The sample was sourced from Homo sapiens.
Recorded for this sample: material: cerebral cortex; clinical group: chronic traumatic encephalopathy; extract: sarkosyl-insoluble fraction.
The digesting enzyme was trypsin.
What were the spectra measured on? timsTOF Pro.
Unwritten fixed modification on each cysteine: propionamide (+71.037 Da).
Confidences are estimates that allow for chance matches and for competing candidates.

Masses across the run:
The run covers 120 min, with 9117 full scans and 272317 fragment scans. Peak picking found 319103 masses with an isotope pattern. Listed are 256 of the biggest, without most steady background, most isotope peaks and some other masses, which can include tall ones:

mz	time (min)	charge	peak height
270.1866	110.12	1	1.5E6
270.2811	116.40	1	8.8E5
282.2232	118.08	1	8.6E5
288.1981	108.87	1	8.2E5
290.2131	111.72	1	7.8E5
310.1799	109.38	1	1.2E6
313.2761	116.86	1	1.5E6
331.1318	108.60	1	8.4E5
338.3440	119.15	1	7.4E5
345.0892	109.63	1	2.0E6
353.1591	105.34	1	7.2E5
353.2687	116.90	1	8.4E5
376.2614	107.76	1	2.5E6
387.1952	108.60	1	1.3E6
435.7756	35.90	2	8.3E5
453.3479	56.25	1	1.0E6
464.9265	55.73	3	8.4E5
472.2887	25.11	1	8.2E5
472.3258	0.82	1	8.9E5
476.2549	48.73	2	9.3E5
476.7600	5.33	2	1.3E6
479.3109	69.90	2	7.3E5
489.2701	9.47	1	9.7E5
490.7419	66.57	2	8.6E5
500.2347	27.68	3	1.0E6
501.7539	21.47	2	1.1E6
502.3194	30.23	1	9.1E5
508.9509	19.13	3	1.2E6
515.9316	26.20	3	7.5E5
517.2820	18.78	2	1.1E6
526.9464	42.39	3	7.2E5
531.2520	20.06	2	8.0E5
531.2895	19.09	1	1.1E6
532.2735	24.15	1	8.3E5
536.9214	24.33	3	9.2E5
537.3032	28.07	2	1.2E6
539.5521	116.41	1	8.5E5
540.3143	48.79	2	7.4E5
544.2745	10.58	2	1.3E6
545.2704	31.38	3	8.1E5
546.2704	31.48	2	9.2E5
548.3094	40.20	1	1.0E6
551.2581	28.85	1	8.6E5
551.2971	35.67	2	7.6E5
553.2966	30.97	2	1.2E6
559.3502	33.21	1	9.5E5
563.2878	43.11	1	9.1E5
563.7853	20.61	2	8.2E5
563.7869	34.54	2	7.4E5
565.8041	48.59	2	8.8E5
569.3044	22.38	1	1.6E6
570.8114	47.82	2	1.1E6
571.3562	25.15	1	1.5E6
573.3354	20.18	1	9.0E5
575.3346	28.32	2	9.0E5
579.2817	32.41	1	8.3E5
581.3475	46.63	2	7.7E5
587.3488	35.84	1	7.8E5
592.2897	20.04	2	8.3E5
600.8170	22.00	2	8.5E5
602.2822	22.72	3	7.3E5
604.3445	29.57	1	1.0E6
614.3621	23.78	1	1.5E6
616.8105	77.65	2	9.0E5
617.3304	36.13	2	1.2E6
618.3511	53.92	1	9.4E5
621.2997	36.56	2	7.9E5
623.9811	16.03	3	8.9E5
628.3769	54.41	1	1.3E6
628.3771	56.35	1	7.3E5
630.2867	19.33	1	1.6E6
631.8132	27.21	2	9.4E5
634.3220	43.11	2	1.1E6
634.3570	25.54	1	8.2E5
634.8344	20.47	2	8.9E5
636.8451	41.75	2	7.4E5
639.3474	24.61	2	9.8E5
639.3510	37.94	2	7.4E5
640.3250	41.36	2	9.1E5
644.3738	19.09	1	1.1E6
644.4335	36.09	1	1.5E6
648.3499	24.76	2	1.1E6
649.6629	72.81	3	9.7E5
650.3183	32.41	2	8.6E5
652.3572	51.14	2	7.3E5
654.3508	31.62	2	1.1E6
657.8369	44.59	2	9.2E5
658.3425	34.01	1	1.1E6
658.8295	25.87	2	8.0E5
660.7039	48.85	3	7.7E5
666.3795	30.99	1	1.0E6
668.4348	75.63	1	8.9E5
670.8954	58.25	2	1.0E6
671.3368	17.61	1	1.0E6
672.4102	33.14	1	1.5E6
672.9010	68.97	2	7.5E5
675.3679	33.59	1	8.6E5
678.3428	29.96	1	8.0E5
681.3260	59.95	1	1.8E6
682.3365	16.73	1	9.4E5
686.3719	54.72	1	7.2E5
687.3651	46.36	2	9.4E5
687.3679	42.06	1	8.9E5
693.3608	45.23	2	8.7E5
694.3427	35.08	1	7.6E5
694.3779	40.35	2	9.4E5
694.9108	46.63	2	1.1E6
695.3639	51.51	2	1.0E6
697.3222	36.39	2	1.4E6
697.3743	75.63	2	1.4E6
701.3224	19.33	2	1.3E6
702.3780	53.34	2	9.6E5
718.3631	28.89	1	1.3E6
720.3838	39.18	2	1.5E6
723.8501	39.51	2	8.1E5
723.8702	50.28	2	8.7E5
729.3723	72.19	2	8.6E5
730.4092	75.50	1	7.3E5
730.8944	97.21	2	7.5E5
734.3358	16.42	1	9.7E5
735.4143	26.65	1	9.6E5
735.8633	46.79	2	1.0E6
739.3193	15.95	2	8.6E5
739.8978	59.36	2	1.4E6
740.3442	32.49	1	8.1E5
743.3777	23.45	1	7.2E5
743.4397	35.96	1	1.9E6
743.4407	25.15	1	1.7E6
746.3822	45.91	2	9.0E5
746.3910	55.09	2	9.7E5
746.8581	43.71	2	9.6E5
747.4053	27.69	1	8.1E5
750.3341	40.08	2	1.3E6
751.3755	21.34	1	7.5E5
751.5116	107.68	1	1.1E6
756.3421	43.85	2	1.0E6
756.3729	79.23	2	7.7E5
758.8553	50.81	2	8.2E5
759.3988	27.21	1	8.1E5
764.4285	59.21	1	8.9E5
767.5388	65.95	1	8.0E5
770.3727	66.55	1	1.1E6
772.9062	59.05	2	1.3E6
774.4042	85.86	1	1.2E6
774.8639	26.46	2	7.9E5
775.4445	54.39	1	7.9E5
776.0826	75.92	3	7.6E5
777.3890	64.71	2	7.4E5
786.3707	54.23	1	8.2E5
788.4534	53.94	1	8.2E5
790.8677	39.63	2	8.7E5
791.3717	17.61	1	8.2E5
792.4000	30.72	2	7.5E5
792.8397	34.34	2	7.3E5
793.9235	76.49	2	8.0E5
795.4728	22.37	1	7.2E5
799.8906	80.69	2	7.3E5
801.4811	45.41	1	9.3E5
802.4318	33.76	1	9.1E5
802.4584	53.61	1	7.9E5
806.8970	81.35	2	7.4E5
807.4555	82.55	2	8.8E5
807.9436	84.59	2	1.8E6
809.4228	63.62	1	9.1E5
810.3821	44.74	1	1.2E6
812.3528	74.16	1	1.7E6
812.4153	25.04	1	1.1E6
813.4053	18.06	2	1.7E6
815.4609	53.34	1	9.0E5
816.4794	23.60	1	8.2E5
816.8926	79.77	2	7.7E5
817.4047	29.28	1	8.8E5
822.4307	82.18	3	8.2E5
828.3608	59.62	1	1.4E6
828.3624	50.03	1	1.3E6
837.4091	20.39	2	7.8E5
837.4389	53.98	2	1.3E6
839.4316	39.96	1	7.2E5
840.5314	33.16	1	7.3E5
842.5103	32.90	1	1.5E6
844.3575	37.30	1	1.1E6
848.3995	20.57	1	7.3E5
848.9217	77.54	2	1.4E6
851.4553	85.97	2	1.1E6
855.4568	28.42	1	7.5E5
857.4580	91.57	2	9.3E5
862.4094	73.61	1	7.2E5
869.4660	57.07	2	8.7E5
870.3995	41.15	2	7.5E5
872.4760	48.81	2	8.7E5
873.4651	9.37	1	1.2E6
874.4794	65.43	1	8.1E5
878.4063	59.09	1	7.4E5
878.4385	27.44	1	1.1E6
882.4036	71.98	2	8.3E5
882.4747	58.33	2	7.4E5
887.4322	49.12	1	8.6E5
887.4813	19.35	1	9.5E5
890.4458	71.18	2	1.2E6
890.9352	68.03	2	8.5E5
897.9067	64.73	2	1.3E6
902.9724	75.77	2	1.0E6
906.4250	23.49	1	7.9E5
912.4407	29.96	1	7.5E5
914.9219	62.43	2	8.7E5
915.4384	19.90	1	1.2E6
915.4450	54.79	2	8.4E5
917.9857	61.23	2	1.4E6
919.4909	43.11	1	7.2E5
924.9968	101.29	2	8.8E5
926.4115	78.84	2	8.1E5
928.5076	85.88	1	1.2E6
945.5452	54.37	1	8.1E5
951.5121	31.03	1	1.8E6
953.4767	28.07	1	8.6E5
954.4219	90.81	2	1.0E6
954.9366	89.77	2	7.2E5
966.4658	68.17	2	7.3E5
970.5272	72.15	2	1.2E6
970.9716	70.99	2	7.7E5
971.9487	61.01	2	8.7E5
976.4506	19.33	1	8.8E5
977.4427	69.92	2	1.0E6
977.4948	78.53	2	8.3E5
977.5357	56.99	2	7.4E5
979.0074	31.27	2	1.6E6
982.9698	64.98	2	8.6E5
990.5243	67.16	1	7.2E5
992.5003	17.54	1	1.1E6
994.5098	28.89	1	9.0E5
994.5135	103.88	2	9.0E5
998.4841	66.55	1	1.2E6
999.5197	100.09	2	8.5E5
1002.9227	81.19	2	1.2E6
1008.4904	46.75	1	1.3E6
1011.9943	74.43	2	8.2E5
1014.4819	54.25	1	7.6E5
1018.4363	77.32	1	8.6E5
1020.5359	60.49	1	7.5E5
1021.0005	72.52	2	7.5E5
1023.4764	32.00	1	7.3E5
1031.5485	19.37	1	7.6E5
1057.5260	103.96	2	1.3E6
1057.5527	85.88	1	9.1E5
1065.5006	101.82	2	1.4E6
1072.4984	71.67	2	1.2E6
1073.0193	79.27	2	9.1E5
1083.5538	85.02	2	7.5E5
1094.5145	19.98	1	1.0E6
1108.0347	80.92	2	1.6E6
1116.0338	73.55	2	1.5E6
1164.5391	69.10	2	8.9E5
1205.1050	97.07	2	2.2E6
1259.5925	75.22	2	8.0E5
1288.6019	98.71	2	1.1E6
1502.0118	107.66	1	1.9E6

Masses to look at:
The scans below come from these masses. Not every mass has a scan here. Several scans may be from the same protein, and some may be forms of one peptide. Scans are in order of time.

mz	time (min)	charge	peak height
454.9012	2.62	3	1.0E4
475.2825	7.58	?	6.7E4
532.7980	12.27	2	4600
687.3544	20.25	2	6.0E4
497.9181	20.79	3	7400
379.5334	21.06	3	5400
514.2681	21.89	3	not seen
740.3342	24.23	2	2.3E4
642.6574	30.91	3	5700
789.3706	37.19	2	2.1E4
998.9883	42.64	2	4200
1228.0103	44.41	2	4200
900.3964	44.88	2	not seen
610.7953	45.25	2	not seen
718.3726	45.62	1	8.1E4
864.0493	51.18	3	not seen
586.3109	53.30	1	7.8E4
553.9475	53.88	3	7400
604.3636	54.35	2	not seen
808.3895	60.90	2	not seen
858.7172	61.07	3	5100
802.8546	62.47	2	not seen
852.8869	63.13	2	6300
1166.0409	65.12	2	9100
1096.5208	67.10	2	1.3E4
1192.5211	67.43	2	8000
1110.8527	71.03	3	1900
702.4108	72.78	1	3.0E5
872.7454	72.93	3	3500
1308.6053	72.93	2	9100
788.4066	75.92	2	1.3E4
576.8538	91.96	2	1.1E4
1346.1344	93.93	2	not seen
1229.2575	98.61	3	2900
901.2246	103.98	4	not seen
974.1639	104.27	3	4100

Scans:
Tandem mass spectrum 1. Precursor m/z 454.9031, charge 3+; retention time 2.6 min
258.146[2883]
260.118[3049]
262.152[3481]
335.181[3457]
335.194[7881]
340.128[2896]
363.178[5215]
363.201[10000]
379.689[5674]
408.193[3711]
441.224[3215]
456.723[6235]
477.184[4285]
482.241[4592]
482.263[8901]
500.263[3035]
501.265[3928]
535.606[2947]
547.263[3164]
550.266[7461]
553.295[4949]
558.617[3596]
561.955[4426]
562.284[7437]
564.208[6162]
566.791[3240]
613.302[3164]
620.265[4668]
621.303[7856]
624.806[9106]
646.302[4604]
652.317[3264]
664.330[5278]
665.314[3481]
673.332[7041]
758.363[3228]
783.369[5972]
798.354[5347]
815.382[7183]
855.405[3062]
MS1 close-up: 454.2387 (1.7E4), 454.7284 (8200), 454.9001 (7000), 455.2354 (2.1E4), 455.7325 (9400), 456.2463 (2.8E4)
Match: LKHECGAAFTSK [fairly high]
Source protein: Cullin-4B (CUL4B, Q13620) (or a close relative)
Peak identities: 335.194 = y3, 441.224 = b8++, 482.263 = y4, 553.295 = y5, 664.330 = b5-H2O, 665.314 = b5-NH3, 855.405 = y8

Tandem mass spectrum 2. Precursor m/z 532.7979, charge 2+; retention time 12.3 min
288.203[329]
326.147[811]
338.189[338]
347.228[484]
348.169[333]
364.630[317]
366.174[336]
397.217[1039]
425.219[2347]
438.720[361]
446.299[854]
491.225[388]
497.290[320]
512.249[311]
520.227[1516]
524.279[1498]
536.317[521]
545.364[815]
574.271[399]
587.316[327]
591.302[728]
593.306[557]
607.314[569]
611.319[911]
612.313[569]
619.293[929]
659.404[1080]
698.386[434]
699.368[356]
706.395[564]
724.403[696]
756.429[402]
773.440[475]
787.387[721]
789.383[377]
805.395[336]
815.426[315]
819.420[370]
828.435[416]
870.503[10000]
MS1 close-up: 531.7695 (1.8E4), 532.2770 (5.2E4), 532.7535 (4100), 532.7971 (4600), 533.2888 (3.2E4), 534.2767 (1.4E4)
Match: GHPNNVVSIK [high]
Source protein: Kinesin-like protein KIF21B (KIF21B, O75037)
Peak identities: 326.147 = int. PNN, 347.228 = y3, 446.299 = y4, 520.227 = b5, 524.279 = prec-NH3++, 545.364 = y5, 591.302 = a6, 619.293 = b6, 659.404 = y6, 756.429 = y7-NH3, 773.440 = y7, 787.387 = b8-H2O, 805.395 = b8, 870.503 = y8

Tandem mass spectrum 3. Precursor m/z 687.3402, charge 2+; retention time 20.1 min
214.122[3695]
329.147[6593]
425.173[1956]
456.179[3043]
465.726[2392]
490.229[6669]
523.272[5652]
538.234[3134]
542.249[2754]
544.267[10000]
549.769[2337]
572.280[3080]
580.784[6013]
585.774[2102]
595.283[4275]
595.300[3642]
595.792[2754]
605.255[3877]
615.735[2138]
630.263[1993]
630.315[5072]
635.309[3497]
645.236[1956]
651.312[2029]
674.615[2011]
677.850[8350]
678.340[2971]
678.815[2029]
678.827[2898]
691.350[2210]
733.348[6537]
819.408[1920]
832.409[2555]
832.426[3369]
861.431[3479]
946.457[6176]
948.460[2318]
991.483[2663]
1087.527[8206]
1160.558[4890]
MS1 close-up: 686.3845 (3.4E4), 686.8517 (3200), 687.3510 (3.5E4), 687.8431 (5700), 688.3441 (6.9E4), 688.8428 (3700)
Match: NVDVNVKDEEGR [high]
Source protein: Acyl-CoA-binding domain-containing protein 6 (ACBD6, Q9BR61)
Peak identities: 214.122 = b2, 329.147 = b3, 490.229 = y4, 523.272 = y9++, 542.249 = b5, 580.784 = y10++, 605.255 = y5, 630.315 = y11++, 678.340 = prec-H2O++, 678.827 = prec-NH3++, 733.348 = y6, 832.409 = y7, 946.457 = y8, 1160.558 = y10

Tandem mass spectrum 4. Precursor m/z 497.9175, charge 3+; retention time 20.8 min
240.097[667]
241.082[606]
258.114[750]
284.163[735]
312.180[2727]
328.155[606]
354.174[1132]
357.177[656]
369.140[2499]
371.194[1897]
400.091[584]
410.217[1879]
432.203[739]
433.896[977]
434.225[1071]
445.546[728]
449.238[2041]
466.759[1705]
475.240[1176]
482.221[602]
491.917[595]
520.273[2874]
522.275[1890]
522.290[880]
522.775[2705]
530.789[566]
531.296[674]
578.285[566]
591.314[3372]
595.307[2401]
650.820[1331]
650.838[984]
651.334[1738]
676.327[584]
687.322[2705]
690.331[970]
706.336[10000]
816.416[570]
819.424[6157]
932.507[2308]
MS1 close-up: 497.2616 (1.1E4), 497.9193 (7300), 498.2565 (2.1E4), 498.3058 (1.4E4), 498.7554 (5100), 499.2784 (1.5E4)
Match: SSQEQLLDAAHHR [high]
Source protein: Bridge-like lipid transfer protein family member 1 (BLTP1, Q2LD37)
Peak identities: 312.180 = y2, 371.194 = int. EQL, 410.217 = y7++, 432.203 = y3-NH3, 449.238 = y3, 466.759 = y8++, 491.917 = prec-H2O+++, 520.273 = y4, 522.275 = y9-NH3++, 530.789 = y9++, 591.314 = y5, 595.307 = y10++, 650.820 = y11-NH3++, 706.336 = y6, 819.424 = y7, 932.507 = y8

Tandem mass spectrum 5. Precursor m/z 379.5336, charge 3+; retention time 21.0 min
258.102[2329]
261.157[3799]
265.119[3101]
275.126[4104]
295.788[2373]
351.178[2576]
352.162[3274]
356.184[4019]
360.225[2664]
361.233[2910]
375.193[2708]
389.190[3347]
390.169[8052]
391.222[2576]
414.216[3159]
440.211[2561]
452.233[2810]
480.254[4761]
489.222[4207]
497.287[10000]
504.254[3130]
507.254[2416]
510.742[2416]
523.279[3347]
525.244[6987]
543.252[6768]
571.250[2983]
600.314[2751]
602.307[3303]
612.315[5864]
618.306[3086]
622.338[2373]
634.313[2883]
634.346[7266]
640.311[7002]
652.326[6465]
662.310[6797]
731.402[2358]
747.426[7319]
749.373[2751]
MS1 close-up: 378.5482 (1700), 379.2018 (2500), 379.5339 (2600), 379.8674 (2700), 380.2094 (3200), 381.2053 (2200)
Match: PEYLHHVNK [high]
Source protein: Cullin-4B (CUL4B, Q13620)
Peak identities: 261.157 = y2, 351.178 = int. HVN, 360.225 = y3, 389.190 = b6++, 390.169 = b3, 414.216 = int. YLH, 480.254 = y4-NH3, 497.287 = y4, 612.315 = a5, 634.346 = y5, 640.311 = b5, 747.426 = y6

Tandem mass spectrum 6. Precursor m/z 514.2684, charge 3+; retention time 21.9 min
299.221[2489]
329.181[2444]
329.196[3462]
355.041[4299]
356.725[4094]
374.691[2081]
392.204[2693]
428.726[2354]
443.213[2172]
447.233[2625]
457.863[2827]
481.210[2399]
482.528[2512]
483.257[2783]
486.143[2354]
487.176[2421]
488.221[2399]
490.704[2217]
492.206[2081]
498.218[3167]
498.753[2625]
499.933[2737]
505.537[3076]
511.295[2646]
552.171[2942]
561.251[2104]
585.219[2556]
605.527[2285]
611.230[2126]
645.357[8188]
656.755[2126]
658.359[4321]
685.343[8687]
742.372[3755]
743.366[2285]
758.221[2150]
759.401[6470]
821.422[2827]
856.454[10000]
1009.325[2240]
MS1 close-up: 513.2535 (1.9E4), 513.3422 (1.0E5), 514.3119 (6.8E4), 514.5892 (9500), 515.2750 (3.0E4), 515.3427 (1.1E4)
Match: GLRPSCPNSQSPVK [fairly high]
Source protein: von Willebrand factor (VWF, P04275)
Peak identities: 299.221 = a3, 428.726 = y8++, 511.295 = b5, 645.357 = y6, 685.343 = b6, 742.372 = y7-NH3, 759.401 = y7, 856.454 = y8

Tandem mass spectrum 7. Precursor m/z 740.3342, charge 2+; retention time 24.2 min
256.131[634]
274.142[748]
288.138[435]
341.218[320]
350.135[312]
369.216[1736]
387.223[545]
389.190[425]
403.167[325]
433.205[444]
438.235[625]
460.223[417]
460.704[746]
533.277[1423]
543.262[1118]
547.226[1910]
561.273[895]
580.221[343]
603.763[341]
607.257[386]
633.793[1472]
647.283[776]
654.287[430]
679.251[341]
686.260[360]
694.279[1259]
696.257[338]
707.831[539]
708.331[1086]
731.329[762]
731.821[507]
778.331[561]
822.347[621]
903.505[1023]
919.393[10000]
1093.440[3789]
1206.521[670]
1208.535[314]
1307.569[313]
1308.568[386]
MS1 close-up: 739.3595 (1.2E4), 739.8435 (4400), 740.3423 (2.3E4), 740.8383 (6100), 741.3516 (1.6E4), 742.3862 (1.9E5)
Match: TATLCPQSCEER [high]
Source protein: von Willebrand factor (VWF, P04275)
Peak identities: 256.131 = b3-H2O, 274.142 = b3, 288.138 = int. LC, 369.216 = b4-H2O, 387.223 = b4, 403.167 = y6-NH3++, 433.205 = y3, 460.223 = int. ATLC, 533.277 = a5, 543.262 = b5-H2O, 547.226 = y8++, 561.273 = b5, 603.763 = y9++, 607.257 = y4, 654.287 = y10++, 694.279 = y5, 731.329 = prec-H2O++, 731.821 = prec-NH3++, 822.347 = y6, 919.393 = y7, 1093.440 = y8, 1206.521 = y9, 1307.569 = y10, 1308.568 = y10 isotope

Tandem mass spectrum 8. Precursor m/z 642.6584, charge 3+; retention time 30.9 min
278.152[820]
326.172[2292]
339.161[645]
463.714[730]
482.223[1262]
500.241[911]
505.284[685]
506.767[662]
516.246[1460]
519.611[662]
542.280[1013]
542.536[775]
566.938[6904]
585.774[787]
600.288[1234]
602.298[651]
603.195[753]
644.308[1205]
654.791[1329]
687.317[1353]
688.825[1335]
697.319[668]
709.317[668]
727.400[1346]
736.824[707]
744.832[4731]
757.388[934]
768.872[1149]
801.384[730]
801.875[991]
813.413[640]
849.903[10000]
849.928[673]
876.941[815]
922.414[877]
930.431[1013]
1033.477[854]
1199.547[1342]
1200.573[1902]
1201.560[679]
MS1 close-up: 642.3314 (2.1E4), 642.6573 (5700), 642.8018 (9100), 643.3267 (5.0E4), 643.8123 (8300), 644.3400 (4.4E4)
Match: KVPLDSSPATCHNNIMK [high]
Source protein: von Willebrand factor (VWF, P04275)
Peak identities: 278.152 = y2, 326.172 = int. PLD, 505.284 = y4, 516.246 = y8++, 566.938 = y15+++, 600.288 = y10++, 602.298 = y5-NH3, 687.317 = y12++, 727.400 = b7, 744.832 = y13++, 801.384 = y14++, 849.903 = y15++, 930.431 = y7, 1199.547 = y10

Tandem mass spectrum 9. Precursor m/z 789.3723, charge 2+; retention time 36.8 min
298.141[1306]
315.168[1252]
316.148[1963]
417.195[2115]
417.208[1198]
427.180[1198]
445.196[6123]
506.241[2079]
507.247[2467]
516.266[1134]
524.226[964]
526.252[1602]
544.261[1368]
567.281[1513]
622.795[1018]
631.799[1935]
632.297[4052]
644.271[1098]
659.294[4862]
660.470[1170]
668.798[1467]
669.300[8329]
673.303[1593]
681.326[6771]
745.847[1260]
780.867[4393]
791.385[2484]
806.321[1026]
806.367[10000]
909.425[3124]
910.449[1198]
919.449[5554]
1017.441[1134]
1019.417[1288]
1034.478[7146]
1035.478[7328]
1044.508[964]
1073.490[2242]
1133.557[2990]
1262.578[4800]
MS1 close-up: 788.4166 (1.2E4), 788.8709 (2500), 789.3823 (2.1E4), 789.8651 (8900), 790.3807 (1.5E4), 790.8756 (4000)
Match: SEVEVDIHYCQGK [high]
Source protein: von Willebrand factor (VWF, P04275)
Peak identities: 298.141 = b3-H2O, 315.168 = y3-NH3, 316.148 = b3, 427.180 = b4-H2O, 445.196 = b4, 506.241 = y4, 516.266 = a5, 526.252 = b5-H2O, 544.261 = b5, 567.281 = y9++, 622.795 = y10-H2O++, 631.799 = y10++, 659.294 = b6, 669.300 = y5, 681.326 = y11++, 745.847 = y12++, 780.867 = prec-NH3++, 806.367 = y6, 909.425 = b8, 919.449 = y7, 1017.441 = y8-NH3, 1034.478 = y8, 1035.478 = y8 isotope, 1133.557 = y9, 1262.578 = y10

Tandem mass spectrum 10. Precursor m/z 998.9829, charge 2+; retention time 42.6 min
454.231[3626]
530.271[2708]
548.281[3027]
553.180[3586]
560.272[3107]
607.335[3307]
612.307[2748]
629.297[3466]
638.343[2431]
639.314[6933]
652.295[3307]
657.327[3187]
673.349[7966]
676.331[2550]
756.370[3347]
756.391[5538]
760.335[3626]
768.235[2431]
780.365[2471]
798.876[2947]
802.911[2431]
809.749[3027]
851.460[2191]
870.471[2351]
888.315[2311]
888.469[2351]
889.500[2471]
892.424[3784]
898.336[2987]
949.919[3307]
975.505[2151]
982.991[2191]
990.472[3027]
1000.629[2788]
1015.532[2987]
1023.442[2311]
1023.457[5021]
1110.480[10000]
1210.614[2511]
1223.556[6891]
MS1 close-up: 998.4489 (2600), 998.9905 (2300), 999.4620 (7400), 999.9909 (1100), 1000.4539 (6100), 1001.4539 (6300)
Match: TLTSSGQVISGDACAATSTR [low]
Source protein: Kinesin-like protein KIF21B (KIF21B, O75037), if the peptide is right
Peak identities: 657.327 = b7-H2O, 756.391 = b8-H2O, 780.365 = y7, 870.471 = b9-NH3, 990.472 = prec-NH3++, 1023.457 = y10, 1110.480 = y11, 1223.556 = y12

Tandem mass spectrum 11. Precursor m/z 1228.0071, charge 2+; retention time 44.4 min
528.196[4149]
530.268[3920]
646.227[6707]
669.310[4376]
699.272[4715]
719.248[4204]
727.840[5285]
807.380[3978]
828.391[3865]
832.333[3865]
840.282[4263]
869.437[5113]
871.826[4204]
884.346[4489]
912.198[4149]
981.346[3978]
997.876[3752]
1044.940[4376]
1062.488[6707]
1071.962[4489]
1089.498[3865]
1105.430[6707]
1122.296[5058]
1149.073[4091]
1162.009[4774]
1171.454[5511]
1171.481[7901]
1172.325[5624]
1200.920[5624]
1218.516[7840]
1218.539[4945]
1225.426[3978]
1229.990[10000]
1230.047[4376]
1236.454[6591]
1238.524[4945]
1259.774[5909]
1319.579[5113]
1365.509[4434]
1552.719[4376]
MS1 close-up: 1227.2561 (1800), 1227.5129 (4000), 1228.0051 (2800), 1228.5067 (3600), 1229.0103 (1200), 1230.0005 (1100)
Match: IPGTCCDTCEEPECNDITAR via the M+1 peak [low]
Source protein: von Willebrand factor (VWF, P04275), if the peptide is right
Peak identities: 832.333 = b7, 1089.498 = y9, 1218.539 = y10, 1365.509 = b11

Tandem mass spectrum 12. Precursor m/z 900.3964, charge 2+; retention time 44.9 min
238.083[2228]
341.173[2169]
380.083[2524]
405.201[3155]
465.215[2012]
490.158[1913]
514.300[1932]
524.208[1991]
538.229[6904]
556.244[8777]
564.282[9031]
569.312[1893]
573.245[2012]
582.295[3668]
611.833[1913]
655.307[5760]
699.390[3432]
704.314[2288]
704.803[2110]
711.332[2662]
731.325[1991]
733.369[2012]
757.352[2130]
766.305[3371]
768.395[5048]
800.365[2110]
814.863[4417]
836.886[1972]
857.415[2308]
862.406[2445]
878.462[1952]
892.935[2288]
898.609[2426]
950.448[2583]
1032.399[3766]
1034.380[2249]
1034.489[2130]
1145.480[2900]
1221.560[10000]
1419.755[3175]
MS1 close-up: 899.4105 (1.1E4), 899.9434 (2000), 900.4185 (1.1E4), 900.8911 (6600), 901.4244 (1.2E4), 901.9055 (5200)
Match: SGFTYVLHEGECCGR [fairly high]
Source protein: von Willebrand factor (VWF, P04275)
Peak identities: 490.158 = int. EGEC, 538.229 = b5-H2O, 556.244 = b5, 573.245 = y9++, 655.307 = b6, 704.314 = y11++, 766.305 = y6, 768.395 = b7, 1032.399 = y8, 1034.489 = b9, 1145.480 = y9

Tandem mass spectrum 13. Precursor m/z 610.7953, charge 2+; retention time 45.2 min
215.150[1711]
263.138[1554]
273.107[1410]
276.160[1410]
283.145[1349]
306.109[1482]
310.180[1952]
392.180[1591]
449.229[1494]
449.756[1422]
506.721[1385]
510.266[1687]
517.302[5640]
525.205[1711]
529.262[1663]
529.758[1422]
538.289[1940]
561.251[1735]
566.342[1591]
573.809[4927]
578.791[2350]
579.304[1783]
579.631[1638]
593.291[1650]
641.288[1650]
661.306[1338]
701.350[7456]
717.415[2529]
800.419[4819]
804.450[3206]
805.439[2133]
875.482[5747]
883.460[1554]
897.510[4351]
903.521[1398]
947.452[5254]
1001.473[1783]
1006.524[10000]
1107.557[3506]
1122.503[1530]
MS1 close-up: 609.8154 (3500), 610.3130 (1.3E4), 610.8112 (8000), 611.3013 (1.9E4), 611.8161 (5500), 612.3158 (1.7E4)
Match: VCM[+15.9949]VYDLYK [high]
Source protein: Bifunctional purine biosynthesis protein ATIC (ATIC, P31939)
Peak identities: 310.180 = y2, 392.180 = int. YDL, 525.205 = int. M[+15.9949]VYD, 538.289 = y4, 561.251 = y8++, 578.791 = prec-CH4SO++, 701.350 = y5, 800.419 = y6, 883.460 = y7-CH4SO, 947.452 = y7
Apparently also in the isolation window: ITMASSLSSPVK (2+), giving 517.302 = y5, 717.415 = y7, 804.450 = y8, 875.482 = y9, 1006.524 = y10

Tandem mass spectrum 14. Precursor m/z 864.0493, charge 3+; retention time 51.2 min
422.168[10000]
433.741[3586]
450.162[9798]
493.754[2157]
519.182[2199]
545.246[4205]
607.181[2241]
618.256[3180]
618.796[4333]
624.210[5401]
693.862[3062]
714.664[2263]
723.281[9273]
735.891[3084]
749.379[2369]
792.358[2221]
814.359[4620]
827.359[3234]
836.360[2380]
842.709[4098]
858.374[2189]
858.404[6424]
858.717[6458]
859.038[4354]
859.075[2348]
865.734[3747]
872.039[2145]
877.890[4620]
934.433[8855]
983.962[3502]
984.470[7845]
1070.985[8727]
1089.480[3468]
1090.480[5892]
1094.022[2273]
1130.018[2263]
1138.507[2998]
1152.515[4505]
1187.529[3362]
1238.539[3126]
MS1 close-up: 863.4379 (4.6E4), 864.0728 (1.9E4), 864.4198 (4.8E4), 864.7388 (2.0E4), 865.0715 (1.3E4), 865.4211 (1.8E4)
Match: N[+0.9840]GNYCVLQM[+15.9949]DQSYKPDENEVR [medium] or NGN[+0.9840]YCVLQM[+15.9949]DQSYKPDENEVR [very low]
The doubt is over which residue is modified.
Source protein: Bifunctional purine biosynthesis protein ATIC (ATIC, P31939)
Peak identities (best match): 422.168 = a4, 450.162 = b4, 493.754 = y8++, 607.181 = b5-NH3, 618.796 = y10++, 624.210 = b5, 723.281 = b6, 836.360 = b7, 842.709 = prec-CH4SO+++, 858.374 = prec-NH3+++, 858.404 = y7, 877.890 = y14++, 934.433 = y15++, 983.962 = y16++, 984.470 = y16++ isotope, 1070.985 = y17++, 1152.515 = y18++

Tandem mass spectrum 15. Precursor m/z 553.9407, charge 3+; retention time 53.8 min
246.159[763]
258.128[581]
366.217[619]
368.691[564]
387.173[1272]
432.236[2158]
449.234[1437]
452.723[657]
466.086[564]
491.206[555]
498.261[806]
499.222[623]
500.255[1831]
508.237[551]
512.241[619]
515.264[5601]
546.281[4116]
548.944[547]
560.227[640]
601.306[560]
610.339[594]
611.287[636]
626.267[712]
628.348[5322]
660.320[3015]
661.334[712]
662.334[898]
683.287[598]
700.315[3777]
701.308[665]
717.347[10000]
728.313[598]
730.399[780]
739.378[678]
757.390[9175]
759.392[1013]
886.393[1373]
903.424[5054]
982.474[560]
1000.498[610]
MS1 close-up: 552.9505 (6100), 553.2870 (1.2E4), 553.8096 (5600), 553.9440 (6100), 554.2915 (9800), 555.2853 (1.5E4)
Match: KPGTMIEWGNNWAR [high]
Source protein: Protein NipSnap homolog 1 (NIPSNAP1, Q9BPW8)
Peak identities: 246.159 = y2, 366.217 = b4-H2O, 387.173 = int. PGTM, 432.236 = y3, 500.255 = int. PGTMI, 515.264 = b5, 546.281 = y4, 610.339 = b6-H2O, 628.348 = b6, 660.320 = y5, 700.315 = y6-NH3, 717.347 = y6, 739.378 = b7-H2O, 757.390 = b7, 886.393 = y7-NH3, 903.424 = y7, 982.474 = b9-H2O, 1000.498 = b9

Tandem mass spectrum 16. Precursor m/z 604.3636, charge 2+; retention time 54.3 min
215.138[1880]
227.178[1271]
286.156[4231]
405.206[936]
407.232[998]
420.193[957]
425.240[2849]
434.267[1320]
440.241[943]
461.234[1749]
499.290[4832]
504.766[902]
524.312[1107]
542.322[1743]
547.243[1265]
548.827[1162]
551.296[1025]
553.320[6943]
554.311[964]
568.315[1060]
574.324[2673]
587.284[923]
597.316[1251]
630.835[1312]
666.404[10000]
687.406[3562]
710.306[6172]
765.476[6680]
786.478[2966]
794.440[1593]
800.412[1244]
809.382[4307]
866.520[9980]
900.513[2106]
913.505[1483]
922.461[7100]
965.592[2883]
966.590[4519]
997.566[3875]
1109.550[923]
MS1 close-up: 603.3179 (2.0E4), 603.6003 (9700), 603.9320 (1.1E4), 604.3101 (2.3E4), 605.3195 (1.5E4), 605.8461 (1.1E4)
Match: ELVTVLLQHR [high]
Source protein: Acyl-CoA-binding domain-containing protein 6 (ACBD6, Q9BR61)
Peak identities: 215.138 = a2, 425.240 = b4-H2O, 440.241 = y3, 524.312 = b5-H2O, 542.322 = b5, 553.320 = y4, 666.404 = y5, 765.476 = y6, 866.520 = y7, 965.592 = y8

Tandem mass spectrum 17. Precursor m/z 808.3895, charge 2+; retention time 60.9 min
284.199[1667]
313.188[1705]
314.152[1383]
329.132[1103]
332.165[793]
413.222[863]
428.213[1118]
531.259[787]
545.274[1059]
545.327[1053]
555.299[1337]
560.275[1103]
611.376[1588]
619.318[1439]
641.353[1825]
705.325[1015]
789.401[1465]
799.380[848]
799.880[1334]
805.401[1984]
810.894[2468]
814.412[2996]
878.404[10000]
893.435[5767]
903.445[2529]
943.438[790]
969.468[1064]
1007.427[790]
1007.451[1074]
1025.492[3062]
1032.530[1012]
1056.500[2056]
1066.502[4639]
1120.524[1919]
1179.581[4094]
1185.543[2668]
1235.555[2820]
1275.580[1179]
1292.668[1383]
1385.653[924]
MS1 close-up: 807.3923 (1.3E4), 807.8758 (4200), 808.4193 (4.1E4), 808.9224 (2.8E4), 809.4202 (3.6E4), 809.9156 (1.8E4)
Match: MVTVEYPFSEAQSK [fairly high]
Source protein: von Willebrand factor (VWF, P04275)
Peak identities: 314.152 = b3-H2O, 332.165 = b3, 413.222 = b4-H2O, 560.275 = b5, 705.325 = b6-H2O, 799.380 = prec-H2O++, 799.880 = prec-NH3++, 893.435 = y8, 1056.500 = y9, 1185.543 = y10, 1385.653 = y12

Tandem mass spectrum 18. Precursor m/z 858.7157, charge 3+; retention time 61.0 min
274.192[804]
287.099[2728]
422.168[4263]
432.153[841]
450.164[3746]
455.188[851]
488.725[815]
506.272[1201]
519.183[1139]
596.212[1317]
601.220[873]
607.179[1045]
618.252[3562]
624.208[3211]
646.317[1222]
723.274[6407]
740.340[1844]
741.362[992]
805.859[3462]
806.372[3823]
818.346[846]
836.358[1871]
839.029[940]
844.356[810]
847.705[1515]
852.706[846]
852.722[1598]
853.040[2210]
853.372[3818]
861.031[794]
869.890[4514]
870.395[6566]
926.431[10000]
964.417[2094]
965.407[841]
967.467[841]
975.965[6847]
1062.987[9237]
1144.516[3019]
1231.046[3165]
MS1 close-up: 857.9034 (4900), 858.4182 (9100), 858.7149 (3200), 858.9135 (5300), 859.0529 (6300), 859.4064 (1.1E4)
Match: N[+0.9840]GNYCVLQMDQSYKPDENEVR [fairly high]
Source protein: Bifunctional purine biosynthesis protein ATIC (ATIC, P31939)
Peak identities: 274.192 = y2, 287.099 = b3, 422.168 = a4, 432.153 = b4-H2O, 450.164 = b4, 596.212 = a5, 607.179 = b5-NH3, 624.208 = b5, 646.317 = y5, 723.274 = b6, 740.340 = y12++, 805.859 = y13++, 818.346 = b7-H2O, 836.358 = b7, 852.706 = prec-H2O+++, 853.040 = prec-NH3+++, 853.372 = prec-NH3+++ isotope, 869.890 = y14++, 870.395 = y14++ isotope, 926.431 = y15++, 964.417 = b8, 975.965 = y16++, 1062.987 = y17++, 1144.516 = y18++

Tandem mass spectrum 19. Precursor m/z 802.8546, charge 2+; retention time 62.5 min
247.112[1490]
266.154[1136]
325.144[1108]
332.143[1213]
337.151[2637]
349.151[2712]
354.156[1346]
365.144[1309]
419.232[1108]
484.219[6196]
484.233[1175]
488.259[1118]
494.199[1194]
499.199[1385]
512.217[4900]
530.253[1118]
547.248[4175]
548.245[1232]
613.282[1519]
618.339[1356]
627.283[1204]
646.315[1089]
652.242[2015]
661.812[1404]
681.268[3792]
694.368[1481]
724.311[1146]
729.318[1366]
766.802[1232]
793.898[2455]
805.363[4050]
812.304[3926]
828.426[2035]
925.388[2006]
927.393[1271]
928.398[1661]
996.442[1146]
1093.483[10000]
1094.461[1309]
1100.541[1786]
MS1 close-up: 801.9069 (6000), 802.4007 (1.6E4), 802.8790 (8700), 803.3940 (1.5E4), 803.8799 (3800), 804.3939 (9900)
Match: FSGGYPALMDCMNK [high]
Source protein: Protein NipSnap homolog 1 (NIPSNAP1, Q9BPW8)
Peak identities: 349.151 = b4, 365.144 = int. SGGY, 484.219 = a5, 494.199 = b5-H2O, 512.217 = b5, 547.248 = y9++, 681.268 = y5, 729.318 = y13++, 812.304 = y6, 925.388 = y7, 996.442 = y8, 1093.483 = y9

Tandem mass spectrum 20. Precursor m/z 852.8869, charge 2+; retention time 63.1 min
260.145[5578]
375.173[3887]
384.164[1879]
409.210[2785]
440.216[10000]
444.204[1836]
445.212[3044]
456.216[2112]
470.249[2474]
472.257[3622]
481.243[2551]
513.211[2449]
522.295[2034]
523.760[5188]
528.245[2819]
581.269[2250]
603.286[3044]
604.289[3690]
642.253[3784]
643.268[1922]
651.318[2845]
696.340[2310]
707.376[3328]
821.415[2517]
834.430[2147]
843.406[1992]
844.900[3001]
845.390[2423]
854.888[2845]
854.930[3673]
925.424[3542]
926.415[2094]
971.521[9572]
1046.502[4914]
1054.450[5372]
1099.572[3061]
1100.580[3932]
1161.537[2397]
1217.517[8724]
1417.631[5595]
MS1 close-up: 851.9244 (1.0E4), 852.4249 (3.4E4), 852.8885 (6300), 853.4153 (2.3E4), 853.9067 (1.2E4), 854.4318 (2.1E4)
Match: LCSLYENDCIFDK [high]
Source protein: Serine/threonine-protein phosphatase 2A 55 kDa regulatory subunit B alpha isoform (PPP2R2A, P63151) (or a close relative)
Peak identities: 260.145 = a2, 375.173 = b3, 409.210 = y3, 470.249 = b4-H2O, 522.295 = y4, 651.318 = b5, 696.340 = y5, 925.424 = y7, 1054.450 = y8, 1217.517 = y9, 1417.631 = y11

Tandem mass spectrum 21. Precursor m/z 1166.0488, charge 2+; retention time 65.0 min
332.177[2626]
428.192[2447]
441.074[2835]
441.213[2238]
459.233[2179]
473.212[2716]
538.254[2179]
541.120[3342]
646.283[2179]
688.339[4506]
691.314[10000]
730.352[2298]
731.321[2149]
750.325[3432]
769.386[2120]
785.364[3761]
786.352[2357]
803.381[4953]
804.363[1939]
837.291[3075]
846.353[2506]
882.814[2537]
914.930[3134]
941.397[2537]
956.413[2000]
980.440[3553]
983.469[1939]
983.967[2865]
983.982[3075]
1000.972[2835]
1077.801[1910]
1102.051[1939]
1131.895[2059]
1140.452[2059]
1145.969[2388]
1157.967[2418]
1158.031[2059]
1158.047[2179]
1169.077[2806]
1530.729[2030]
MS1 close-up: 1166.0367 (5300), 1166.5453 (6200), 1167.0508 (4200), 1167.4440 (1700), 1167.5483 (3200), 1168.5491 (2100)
Match: SVGSQWASPENPCLINECVR [low]
Source protein: von Willebrand factor (VWF, P04275), if the peptide is right
Peak identities: 441.213 = b5-H2O, 473.212 = int. SQWA, 691.314 = y5, 785.364 = b8-H2O, 786.352 = b8-NH3, 803.381 = b8, 1000.972 = y16++

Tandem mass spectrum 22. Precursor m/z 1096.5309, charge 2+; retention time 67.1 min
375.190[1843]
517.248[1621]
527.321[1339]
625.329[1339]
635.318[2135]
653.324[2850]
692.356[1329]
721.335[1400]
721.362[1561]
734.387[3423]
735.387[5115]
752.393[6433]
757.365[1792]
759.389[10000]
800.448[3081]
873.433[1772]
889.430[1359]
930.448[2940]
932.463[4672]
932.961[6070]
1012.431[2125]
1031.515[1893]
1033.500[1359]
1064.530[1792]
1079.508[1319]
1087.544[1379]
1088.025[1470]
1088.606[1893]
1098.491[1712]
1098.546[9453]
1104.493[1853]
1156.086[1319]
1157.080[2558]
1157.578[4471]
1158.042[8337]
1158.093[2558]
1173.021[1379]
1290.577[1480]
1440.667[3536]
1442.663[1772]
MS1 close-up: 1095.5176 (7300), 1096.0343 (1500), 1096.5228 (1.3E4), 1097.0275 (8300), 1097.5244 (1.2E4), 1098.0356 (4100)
Match: EQAPNLVYM[+15.9949]VTGNPASDEIK [fairly high]
Source protein: von Willebrand factor (VWF, P04275)
Peak identities: 625.329 = a6, 635.318 = b6-H2O, 653.324 = b6, 734.387 = b7-H2O, 752.393 = b7, 759.389 = y7, 873.433 = y8, 930.448 = y9, 932.463 = y17++, 932.961 = y17++ isotope, 1064.530 = prec-CH4SO++, 1088.025 = prec-NH3++, 1440.667 = y13

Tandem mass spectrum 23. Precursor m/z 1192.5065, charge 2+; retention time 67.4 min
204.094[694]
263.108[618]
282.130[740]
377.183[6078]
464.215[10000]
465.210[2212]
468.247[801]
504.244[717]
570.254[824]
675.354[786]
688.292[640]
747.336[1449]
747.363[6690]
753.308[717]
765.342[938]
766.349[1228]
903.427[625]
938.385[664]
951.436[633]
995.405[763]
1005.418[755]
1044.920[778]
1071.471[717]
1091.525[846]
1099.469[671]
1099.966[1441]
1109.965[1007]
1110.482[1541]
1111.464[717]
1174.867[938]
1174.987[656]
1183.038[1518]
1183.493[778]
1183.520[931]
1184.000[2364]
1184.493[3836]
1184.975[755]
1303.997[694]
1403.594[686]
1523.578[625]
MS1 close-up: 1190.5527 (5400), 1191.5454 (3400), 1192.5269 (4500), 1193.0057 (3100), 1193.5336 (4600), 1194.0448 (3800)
Match: GEGSSSFLSETCHEDPSVSPNF [fairly high]
Source protein: Isoform B of 1-phosphatidylinositol 4,5-bisphosphate phosphodiesterase beta-1 (PLCB1, Q9NQ66-2)
Peak identities: 377.183 = y3, 464.215 = y4, 468.247 = int. PSVSP, 747.336 = b8-H2O, 747.363 = y7, 765.342 = b8, 995.405 = b19-H2O++, 1099.469 = y20++, 1099.966 = y20++ isotope, 1109.965 = b21++, 1110.482 = y10-H2O, 1111.464 = y10-NH3, 1183.493 = prec-H2O++, 1184.000 = prec-NH3++, 1184.493 = prec-NH3++ isotope, 1403.594 = y12

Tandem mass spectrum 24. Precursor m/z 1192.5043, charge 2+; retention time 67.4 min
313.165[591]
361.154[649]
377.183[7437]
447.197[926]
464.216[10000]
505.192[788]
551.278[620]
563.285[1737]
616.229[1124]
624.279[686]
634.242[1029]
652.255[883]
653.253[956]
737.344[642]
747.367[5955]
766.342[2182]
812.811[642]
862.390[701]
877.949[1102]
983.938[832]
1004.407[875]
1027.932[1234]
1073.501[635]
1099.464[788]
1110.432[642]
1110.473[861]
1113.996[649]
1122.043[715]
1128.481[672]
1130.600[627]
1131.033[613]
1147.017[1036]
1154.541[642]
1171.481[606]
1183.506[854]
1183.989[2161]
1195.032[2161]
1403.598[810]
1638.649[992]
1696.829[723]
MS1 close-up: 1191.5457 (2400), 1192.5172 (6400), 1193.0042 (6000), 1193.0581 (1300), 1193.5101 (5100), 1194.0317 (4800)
Same precursor as scan 23 and at about the same time. The peaks in common include that scan's y3, y4, y7, y12 and y20++.
Match: GEGSSSFLSETCHEDPSVSPNF [high]
Source protein: Isoform B of 1-phosphatidylinositol 4,5-bisphosphate phosphodiesterase beta-1 (PLCB1, Q9NQ66-2)
Peak identities: 377.183 = y3, 464.216 = y4, 505.192 = b6, 563.285 = y5, 634.242 = b7-H2O, 652.255 = b7, 747.367 = y7, 862.390 = y8, 983.938 = y17++, 1004.407 = b19++, 1099.464 = y20++, 1110.473 = y10-H2O, 1128.481 = y10, 1183.506 = prec-H2O++, 1183.989 = prec-NH3++, 1403.598 = y12

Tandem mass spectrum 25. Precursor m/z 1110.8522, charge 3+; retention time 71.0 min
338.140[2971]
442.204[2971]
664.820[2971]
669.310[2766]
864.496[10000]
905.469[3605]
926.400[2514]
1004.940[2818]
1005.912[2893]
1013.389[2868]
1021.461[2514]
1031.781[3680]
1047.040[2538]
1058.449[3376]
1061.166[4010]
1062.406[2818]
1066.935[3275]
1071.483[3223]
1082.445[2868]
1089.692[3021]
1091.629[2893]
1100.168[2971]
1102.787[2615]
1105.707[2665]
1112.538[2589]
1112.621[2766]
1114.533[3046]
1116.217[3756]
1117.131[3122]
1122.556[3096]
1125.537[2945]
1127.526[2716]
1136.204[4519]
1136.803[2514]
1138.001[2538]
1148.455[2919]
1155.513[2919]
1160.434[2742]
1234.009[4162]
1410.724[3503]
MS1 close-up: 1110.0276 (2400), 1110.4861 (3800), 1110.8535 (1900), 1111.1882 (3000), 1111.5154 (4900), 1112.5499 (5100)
Match: GEGSSSFLSETCHEDPSVSPNFTPPNPQALK [low]
Source protein: Isoform B of 1-phosphatidylinositol 4,5-bisphosphate phosphodiesterase beta-1 (PLCB1, Q9NQ66-2), if the peptide is right
Peak identities: 864.496 = y8, 1082.445 = b11, 1112.621 = y10, 1234.009 = b23++, 1410.724 = y13

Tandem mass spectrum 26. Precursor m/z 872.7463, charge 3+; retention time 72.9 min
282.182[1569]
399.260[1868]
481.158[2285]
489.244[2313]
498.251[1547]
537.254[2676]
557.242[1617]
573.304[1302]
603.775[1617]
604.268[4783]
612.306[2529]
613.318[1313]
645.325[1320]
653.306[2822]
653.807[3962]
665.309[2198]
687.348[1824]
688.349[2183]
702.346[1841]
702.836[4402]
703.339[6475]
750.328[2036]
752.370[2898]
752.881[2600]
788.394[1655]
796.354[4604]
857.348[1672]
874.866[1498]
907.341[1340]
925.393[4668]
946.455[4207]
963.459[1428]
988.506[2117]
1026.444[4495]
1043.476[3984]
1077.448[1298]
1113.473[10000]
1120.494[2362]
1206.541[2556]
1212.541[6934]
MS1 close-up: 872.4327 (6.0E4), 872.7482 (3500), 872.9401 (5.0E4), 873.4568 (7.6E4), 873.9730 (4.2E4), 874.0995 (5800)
Match: VTVVCEPEDYVVVSTEMQSSESK [high]
Source protein: Bifunctional purine biosynthesis protein ATIC (ATIC, P31939)
Peak identities: 282.182 = b3-H2O, 399.260 = b4, 537.254 = y5, 557.242 = y10++, 573.304 = b5, 665.309 = y6, 702.346 = b6, 796.354 = y7, 925.393 = y8, 1026.444 = y9, 1043.476 = b9, 1113.473 = y10, 1206.541 = b10, 1212.541 = y11

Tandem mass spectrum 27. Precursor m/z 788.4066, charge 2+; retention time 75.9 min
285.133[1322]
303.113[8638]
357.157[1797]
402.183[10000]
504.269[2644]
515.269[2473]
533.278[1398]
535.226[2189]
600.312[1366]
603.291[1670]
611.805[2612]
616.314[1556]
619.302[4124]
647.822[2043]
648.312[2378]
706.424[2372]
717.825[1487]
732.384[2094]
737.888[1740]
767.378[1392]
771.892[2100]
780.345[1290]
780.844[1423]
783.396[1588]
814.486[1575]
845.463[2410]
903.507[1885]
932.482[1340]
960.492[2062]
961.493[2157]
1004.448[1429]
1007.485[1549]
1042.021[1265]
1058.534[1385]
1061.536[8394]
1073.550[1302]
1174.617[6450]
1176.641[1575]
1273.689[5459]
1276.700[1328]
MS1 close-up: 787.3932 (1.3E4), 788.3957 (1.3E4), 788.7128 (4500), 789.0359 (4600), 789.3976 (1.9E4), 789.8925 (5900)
Match: CQVLTDLIDEEVK [high]
Source protein: Lysophospholipase-like protein 1 (LYPLAL1, Q5VWZ2)
Peak identities: 303.113 = b2, 402.183 = b3, 504.269 = y4, 515.269 = b4, 616.314 = b5, 619.302 = y5, 732.384 = y6, 845.463 = y7, 960.492 = y8, 961.493 = y8 isotope, 1061.536 = y9, 1174.617 = y10, 1273.689 = y11

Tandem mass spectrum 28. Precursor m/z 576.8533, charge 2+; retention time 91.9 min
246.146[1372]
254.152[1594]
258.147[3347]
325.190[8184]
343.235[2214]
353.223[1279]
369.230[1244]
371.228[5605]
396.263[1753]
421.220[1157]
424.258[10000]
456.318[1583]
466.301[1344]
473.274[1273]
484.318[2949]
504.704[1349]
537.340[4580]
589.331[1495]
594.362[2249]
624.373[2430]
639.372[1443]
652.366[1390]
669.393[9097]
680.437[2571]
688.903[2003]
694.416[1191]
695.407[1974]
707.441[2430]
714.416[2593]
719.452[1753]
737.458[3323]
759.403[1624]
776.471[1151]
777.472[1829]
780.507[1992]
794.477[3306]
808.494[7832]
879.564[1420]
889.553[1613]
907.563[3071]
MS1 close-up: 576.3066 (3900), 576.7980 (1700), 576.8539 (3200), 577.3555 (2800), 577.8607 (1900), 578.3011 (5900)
Match: ISLGLPVGAVIN [high]
Source protein: Large ribosomal subunit protein uL14 (RPL23, P62829)
Peak identities: 246.146 = y2, 254.152 = int. PVG, 258.147 = int. SLG, 325.190 = int. PVGA, 343.235 = a4, 353.223 = b4-H2O, 371.228 = b4, 424.258 = int. PVGAV, 456.318 = a5, 466.301 = b5-H2O, 473.274 = y5, 484.318 = b5, 537.340 = int. PVGAVI, 652.366 = y7-NH3, 669.393 = y7, 680.437 = b7, 719.452 = b8-H2O, 737.458 = b8, 808.494 = b9, 879.564 = a10, 889.553 = b10-H2O, 907.563 = b10

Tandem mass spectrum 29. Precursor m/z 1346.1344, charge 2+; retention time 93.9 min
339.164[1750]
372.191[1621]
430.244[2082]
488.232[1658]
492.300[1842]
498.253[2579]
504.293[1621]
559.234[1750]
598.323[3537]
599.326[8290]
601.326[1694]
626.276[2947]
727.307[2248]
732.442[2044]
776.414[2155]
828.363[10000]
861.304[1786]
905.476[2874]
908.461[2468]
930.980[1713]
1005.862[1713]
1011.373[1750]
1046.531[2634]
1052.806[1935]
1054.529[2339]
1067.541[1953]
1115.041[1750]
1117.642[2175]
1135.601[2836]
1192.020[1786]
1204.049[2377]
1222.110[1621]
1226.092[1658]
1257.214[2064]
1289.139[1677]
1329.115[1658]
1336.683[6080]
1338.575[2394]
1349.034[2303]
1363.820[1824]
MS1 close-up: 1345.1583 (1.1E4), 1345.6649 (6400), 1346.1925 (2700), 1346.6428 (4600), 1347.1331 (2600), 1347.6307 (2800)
Match: GQVSTATFLESCGVADLITTCYGGR [fairly high]
Source protein: Glycerol-3-phosphate dehydrogenase 1-like protein (GPD1L, Q8N335)
Peak identities: 372.191 = b4, 626.276 = y5, 727.307 = y6, 828.363 = y7, 905.476 = b9, 1054.529 = y9, 1204.049 = y22++

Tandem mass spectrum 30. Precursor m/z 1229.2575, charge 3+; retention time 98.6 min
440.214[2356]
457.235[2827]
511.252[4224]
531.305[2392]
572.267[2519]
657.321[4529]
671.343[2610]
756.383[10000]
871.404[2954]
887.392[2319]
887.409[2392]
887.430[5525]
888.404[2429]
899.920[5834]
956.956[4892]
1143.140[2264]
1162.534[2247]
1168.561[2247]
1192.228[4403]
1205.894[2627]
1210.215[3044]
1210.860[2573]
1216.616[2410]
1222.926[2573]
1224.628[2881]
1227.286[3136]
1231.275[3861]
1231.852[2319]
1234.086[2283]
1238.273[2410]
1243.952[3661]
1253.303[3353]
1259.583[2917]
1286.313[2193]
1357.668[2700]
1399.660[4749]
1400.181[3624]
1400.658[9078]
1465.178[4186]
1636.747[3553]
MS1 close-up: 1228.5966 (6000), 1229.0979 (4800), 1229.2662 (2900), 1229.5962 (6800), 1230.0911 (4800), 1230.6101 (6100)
Match: none found

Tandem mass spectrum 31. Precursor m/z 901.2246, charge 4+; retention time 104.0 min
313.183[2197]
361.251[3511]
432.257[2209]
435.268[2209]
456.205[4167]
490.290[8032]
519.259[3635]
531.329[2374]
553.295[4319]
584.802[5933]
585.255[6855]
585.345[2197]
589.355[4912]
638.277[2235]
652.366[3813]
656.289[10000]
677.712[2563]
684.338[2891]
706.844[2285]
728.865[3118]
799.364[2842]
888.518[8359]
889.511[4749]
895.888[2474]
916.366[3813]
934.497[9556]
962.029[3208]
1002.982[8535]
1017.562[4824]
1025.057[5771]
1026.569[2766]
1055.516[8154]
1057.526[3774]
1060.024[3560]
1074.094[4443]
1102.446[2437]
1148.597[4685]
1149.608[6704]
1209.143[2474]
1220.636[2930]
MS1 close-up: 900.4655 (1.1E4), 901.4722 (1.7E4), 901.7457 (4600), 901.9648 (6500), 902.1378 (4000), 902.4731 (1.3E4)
Match: LPENVVAMSNLSEAVQDADLLVFVIPHQFIHR [low]
Source protein: Glycerol-3-phosphate dehydrogenase 1-like protein (GPD1L, Q8N335), if the peptide is right
Peak identities: 553.295 = b5, 652.366 = b6, 934.497 = y7, 1055.516 = b10, 1074.094 = y18++, 1209.143 = y21-NH3++

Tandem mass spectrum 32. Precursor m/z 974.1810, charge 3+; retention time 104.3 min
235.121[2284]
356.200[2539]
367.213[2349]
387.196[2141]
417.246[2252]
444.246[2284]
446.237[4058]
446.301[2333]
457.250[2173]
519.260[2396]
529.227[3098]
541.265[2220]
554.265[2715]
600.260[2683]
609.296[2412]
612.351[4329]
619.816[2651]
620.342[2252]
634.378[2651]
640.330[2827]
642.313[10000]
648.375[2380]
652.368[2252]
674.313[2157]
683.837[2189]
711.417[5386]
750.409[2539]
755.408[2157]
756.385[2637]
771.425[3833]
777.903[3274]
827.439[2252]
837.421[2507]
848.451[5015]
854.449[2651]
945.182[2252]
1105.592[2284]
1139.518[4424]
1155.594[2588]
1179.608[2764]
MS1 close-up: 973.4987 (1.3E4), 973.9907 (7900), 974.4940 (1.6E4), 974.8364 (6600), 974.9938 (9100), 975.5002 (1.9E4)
Match: LPENVVAMSNLSEAVQDADLLVFVIPH [low]
Source protein: Glycerol-3-phosphate dehydrogenase 1-like protein (GPD1L, Q8N335), if the peptide is right
Peak identities: 612.351 = y5, 652.368 = b6, 711.417 = y6, 837.421 = b8-NH3, 854.449 = b8

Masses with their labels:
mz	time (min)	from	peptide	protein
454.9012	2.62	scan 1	LKHECGAAFTSK	CUL4B (or a close relative)
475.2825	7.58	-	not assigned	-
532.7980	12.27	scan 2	GHPNNVVSIK	KIF21B
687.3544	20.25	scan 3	NVDVNVKDEEGR	ACBD6
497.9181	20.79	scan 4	SSQEQLLDAAHHR	BLTP1
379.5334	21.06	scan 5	PEYLHHVNK	CUL4B
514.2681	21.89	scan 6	GLRPSCPNSQSPVK	VWF
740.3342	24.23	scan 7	TATLCPQSCEER	VWF
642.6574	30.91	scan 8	KVPLDSSPATCHNNIMK	VWF
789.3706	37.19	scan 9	SEVEVDIHYCQGK	VWF
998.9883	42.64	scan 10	TLTSSGQVISGDACAATSTR (uncertain)	KIF21B, if the peptide is right
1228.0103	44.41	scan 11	IPGTCCDTCEEPECNDITAR via the M+1 peak (uncertain)	VWF, if the peptide is right
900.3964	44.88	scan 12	SGFTYVLHEGECCGR	VWF
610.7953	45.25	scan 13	VCM[+15.9949]VYDLYK	ATIC
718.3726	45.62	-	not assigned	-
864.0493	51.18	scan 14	N[+0.9840]GNYCVLQM[+15.9949]DQSYKPDENEVR (site uncertain)	ATIC
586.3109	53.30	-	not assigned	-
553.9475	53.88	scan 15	KPGTMIEWGNNWAR	NIPSNAP1
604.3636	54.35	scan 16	ELVTVLLQHR	ACBD6
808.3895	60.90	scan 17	MVTVEYPFSEAQSK	VWF
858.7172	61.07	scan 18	N[+0.9840]GNYCVLQMDQSYKPDENEVR	ATIC
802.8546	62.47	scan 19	FSGGYPALMDCMNK	NIPSNAP1
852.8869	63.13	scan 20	LCSLYENDCIFDK	PPP2R2A (or a close relative)
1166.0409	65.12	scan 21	SVGSQWASPENPCLINECVR (uncertain)	VWF, if the peptide is right
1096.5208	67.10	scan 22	EQAPNLVYM[+15.9949]VTGNPASDEIK	VWF
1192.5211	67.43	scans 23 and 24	GEGSSSFLSETCHEDPSVSPNF	PLCB1
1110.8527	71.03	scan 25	GEGSSSFLSETCHEDPSVSPNFTPPNPQALK (uncertain)	PLCB1, if the peptide is right
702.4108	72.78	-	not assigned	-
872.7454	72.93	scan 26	VTVVCEPEDYVVVSTEMQSSESK	ATIC
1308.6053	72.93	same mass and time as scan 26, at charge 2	VTVVCEPEDYVVVSTEMQSSESK	ATIC
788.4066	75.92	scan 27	CQVLTDLIDEEVK	LYPLAL1
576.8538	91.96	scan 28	ISLGLPVGAVIN	RPL23
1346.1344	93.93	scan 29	GQVSTATFLESCGVADLITTCYGGR	GPD1L
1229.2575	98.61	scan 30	not assigned	-
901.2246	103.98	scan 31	LPENVVAMSNLSEAVQDADLLVFVIPHQFIHR (uncertain)	GPD1L, if the peptide is right
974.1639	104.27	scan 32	LPENVVAMSNLSEAVQDADLLVFVIPH (uncertain)	GPD1L, if the peptide is right

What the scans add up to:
- Scans 1 and 5: 2 peptides of Cullin-4B (CUL4B, Q13620). These scans cover residues 411-419 and 633-644 of its 913 residues. 1 of the peptides could also come from a close relative.
- Scans 3 and 16: 2 peptides of Acyl-CoA-binding domain-containing protein 6 (ACBD6, Q9BR61). These scans cover residues 182-193 and 206-215 of its 282 residues.
- Scans 6, 7, 8, 9, 12, 17 and 22: 7 peptides of von Willebrand factor (VWF, P04275). These scans cover residues 1036-1052, 1122-1133, 1545-1558, 1598-1617, 1922-1935, 2479-2493 and 2741-2753 of its 2813 residues. Scans 11 and 21 may belong here too.
- Scans 13, 14, 18 and 26: 3 peptides of Bifunctional purine biosynthesis protein ATIC (ATIC, P31939). These scans cover residues 142-164, 286-294 and 359-379 of its 592 residues.
- Scans 15 and 19: 2 peptides of Protein NipSnap homolog 1 (NIPSNAP1, Q9BPW8). These scans cover residues 128-141 and 193-206 of its 284 residues.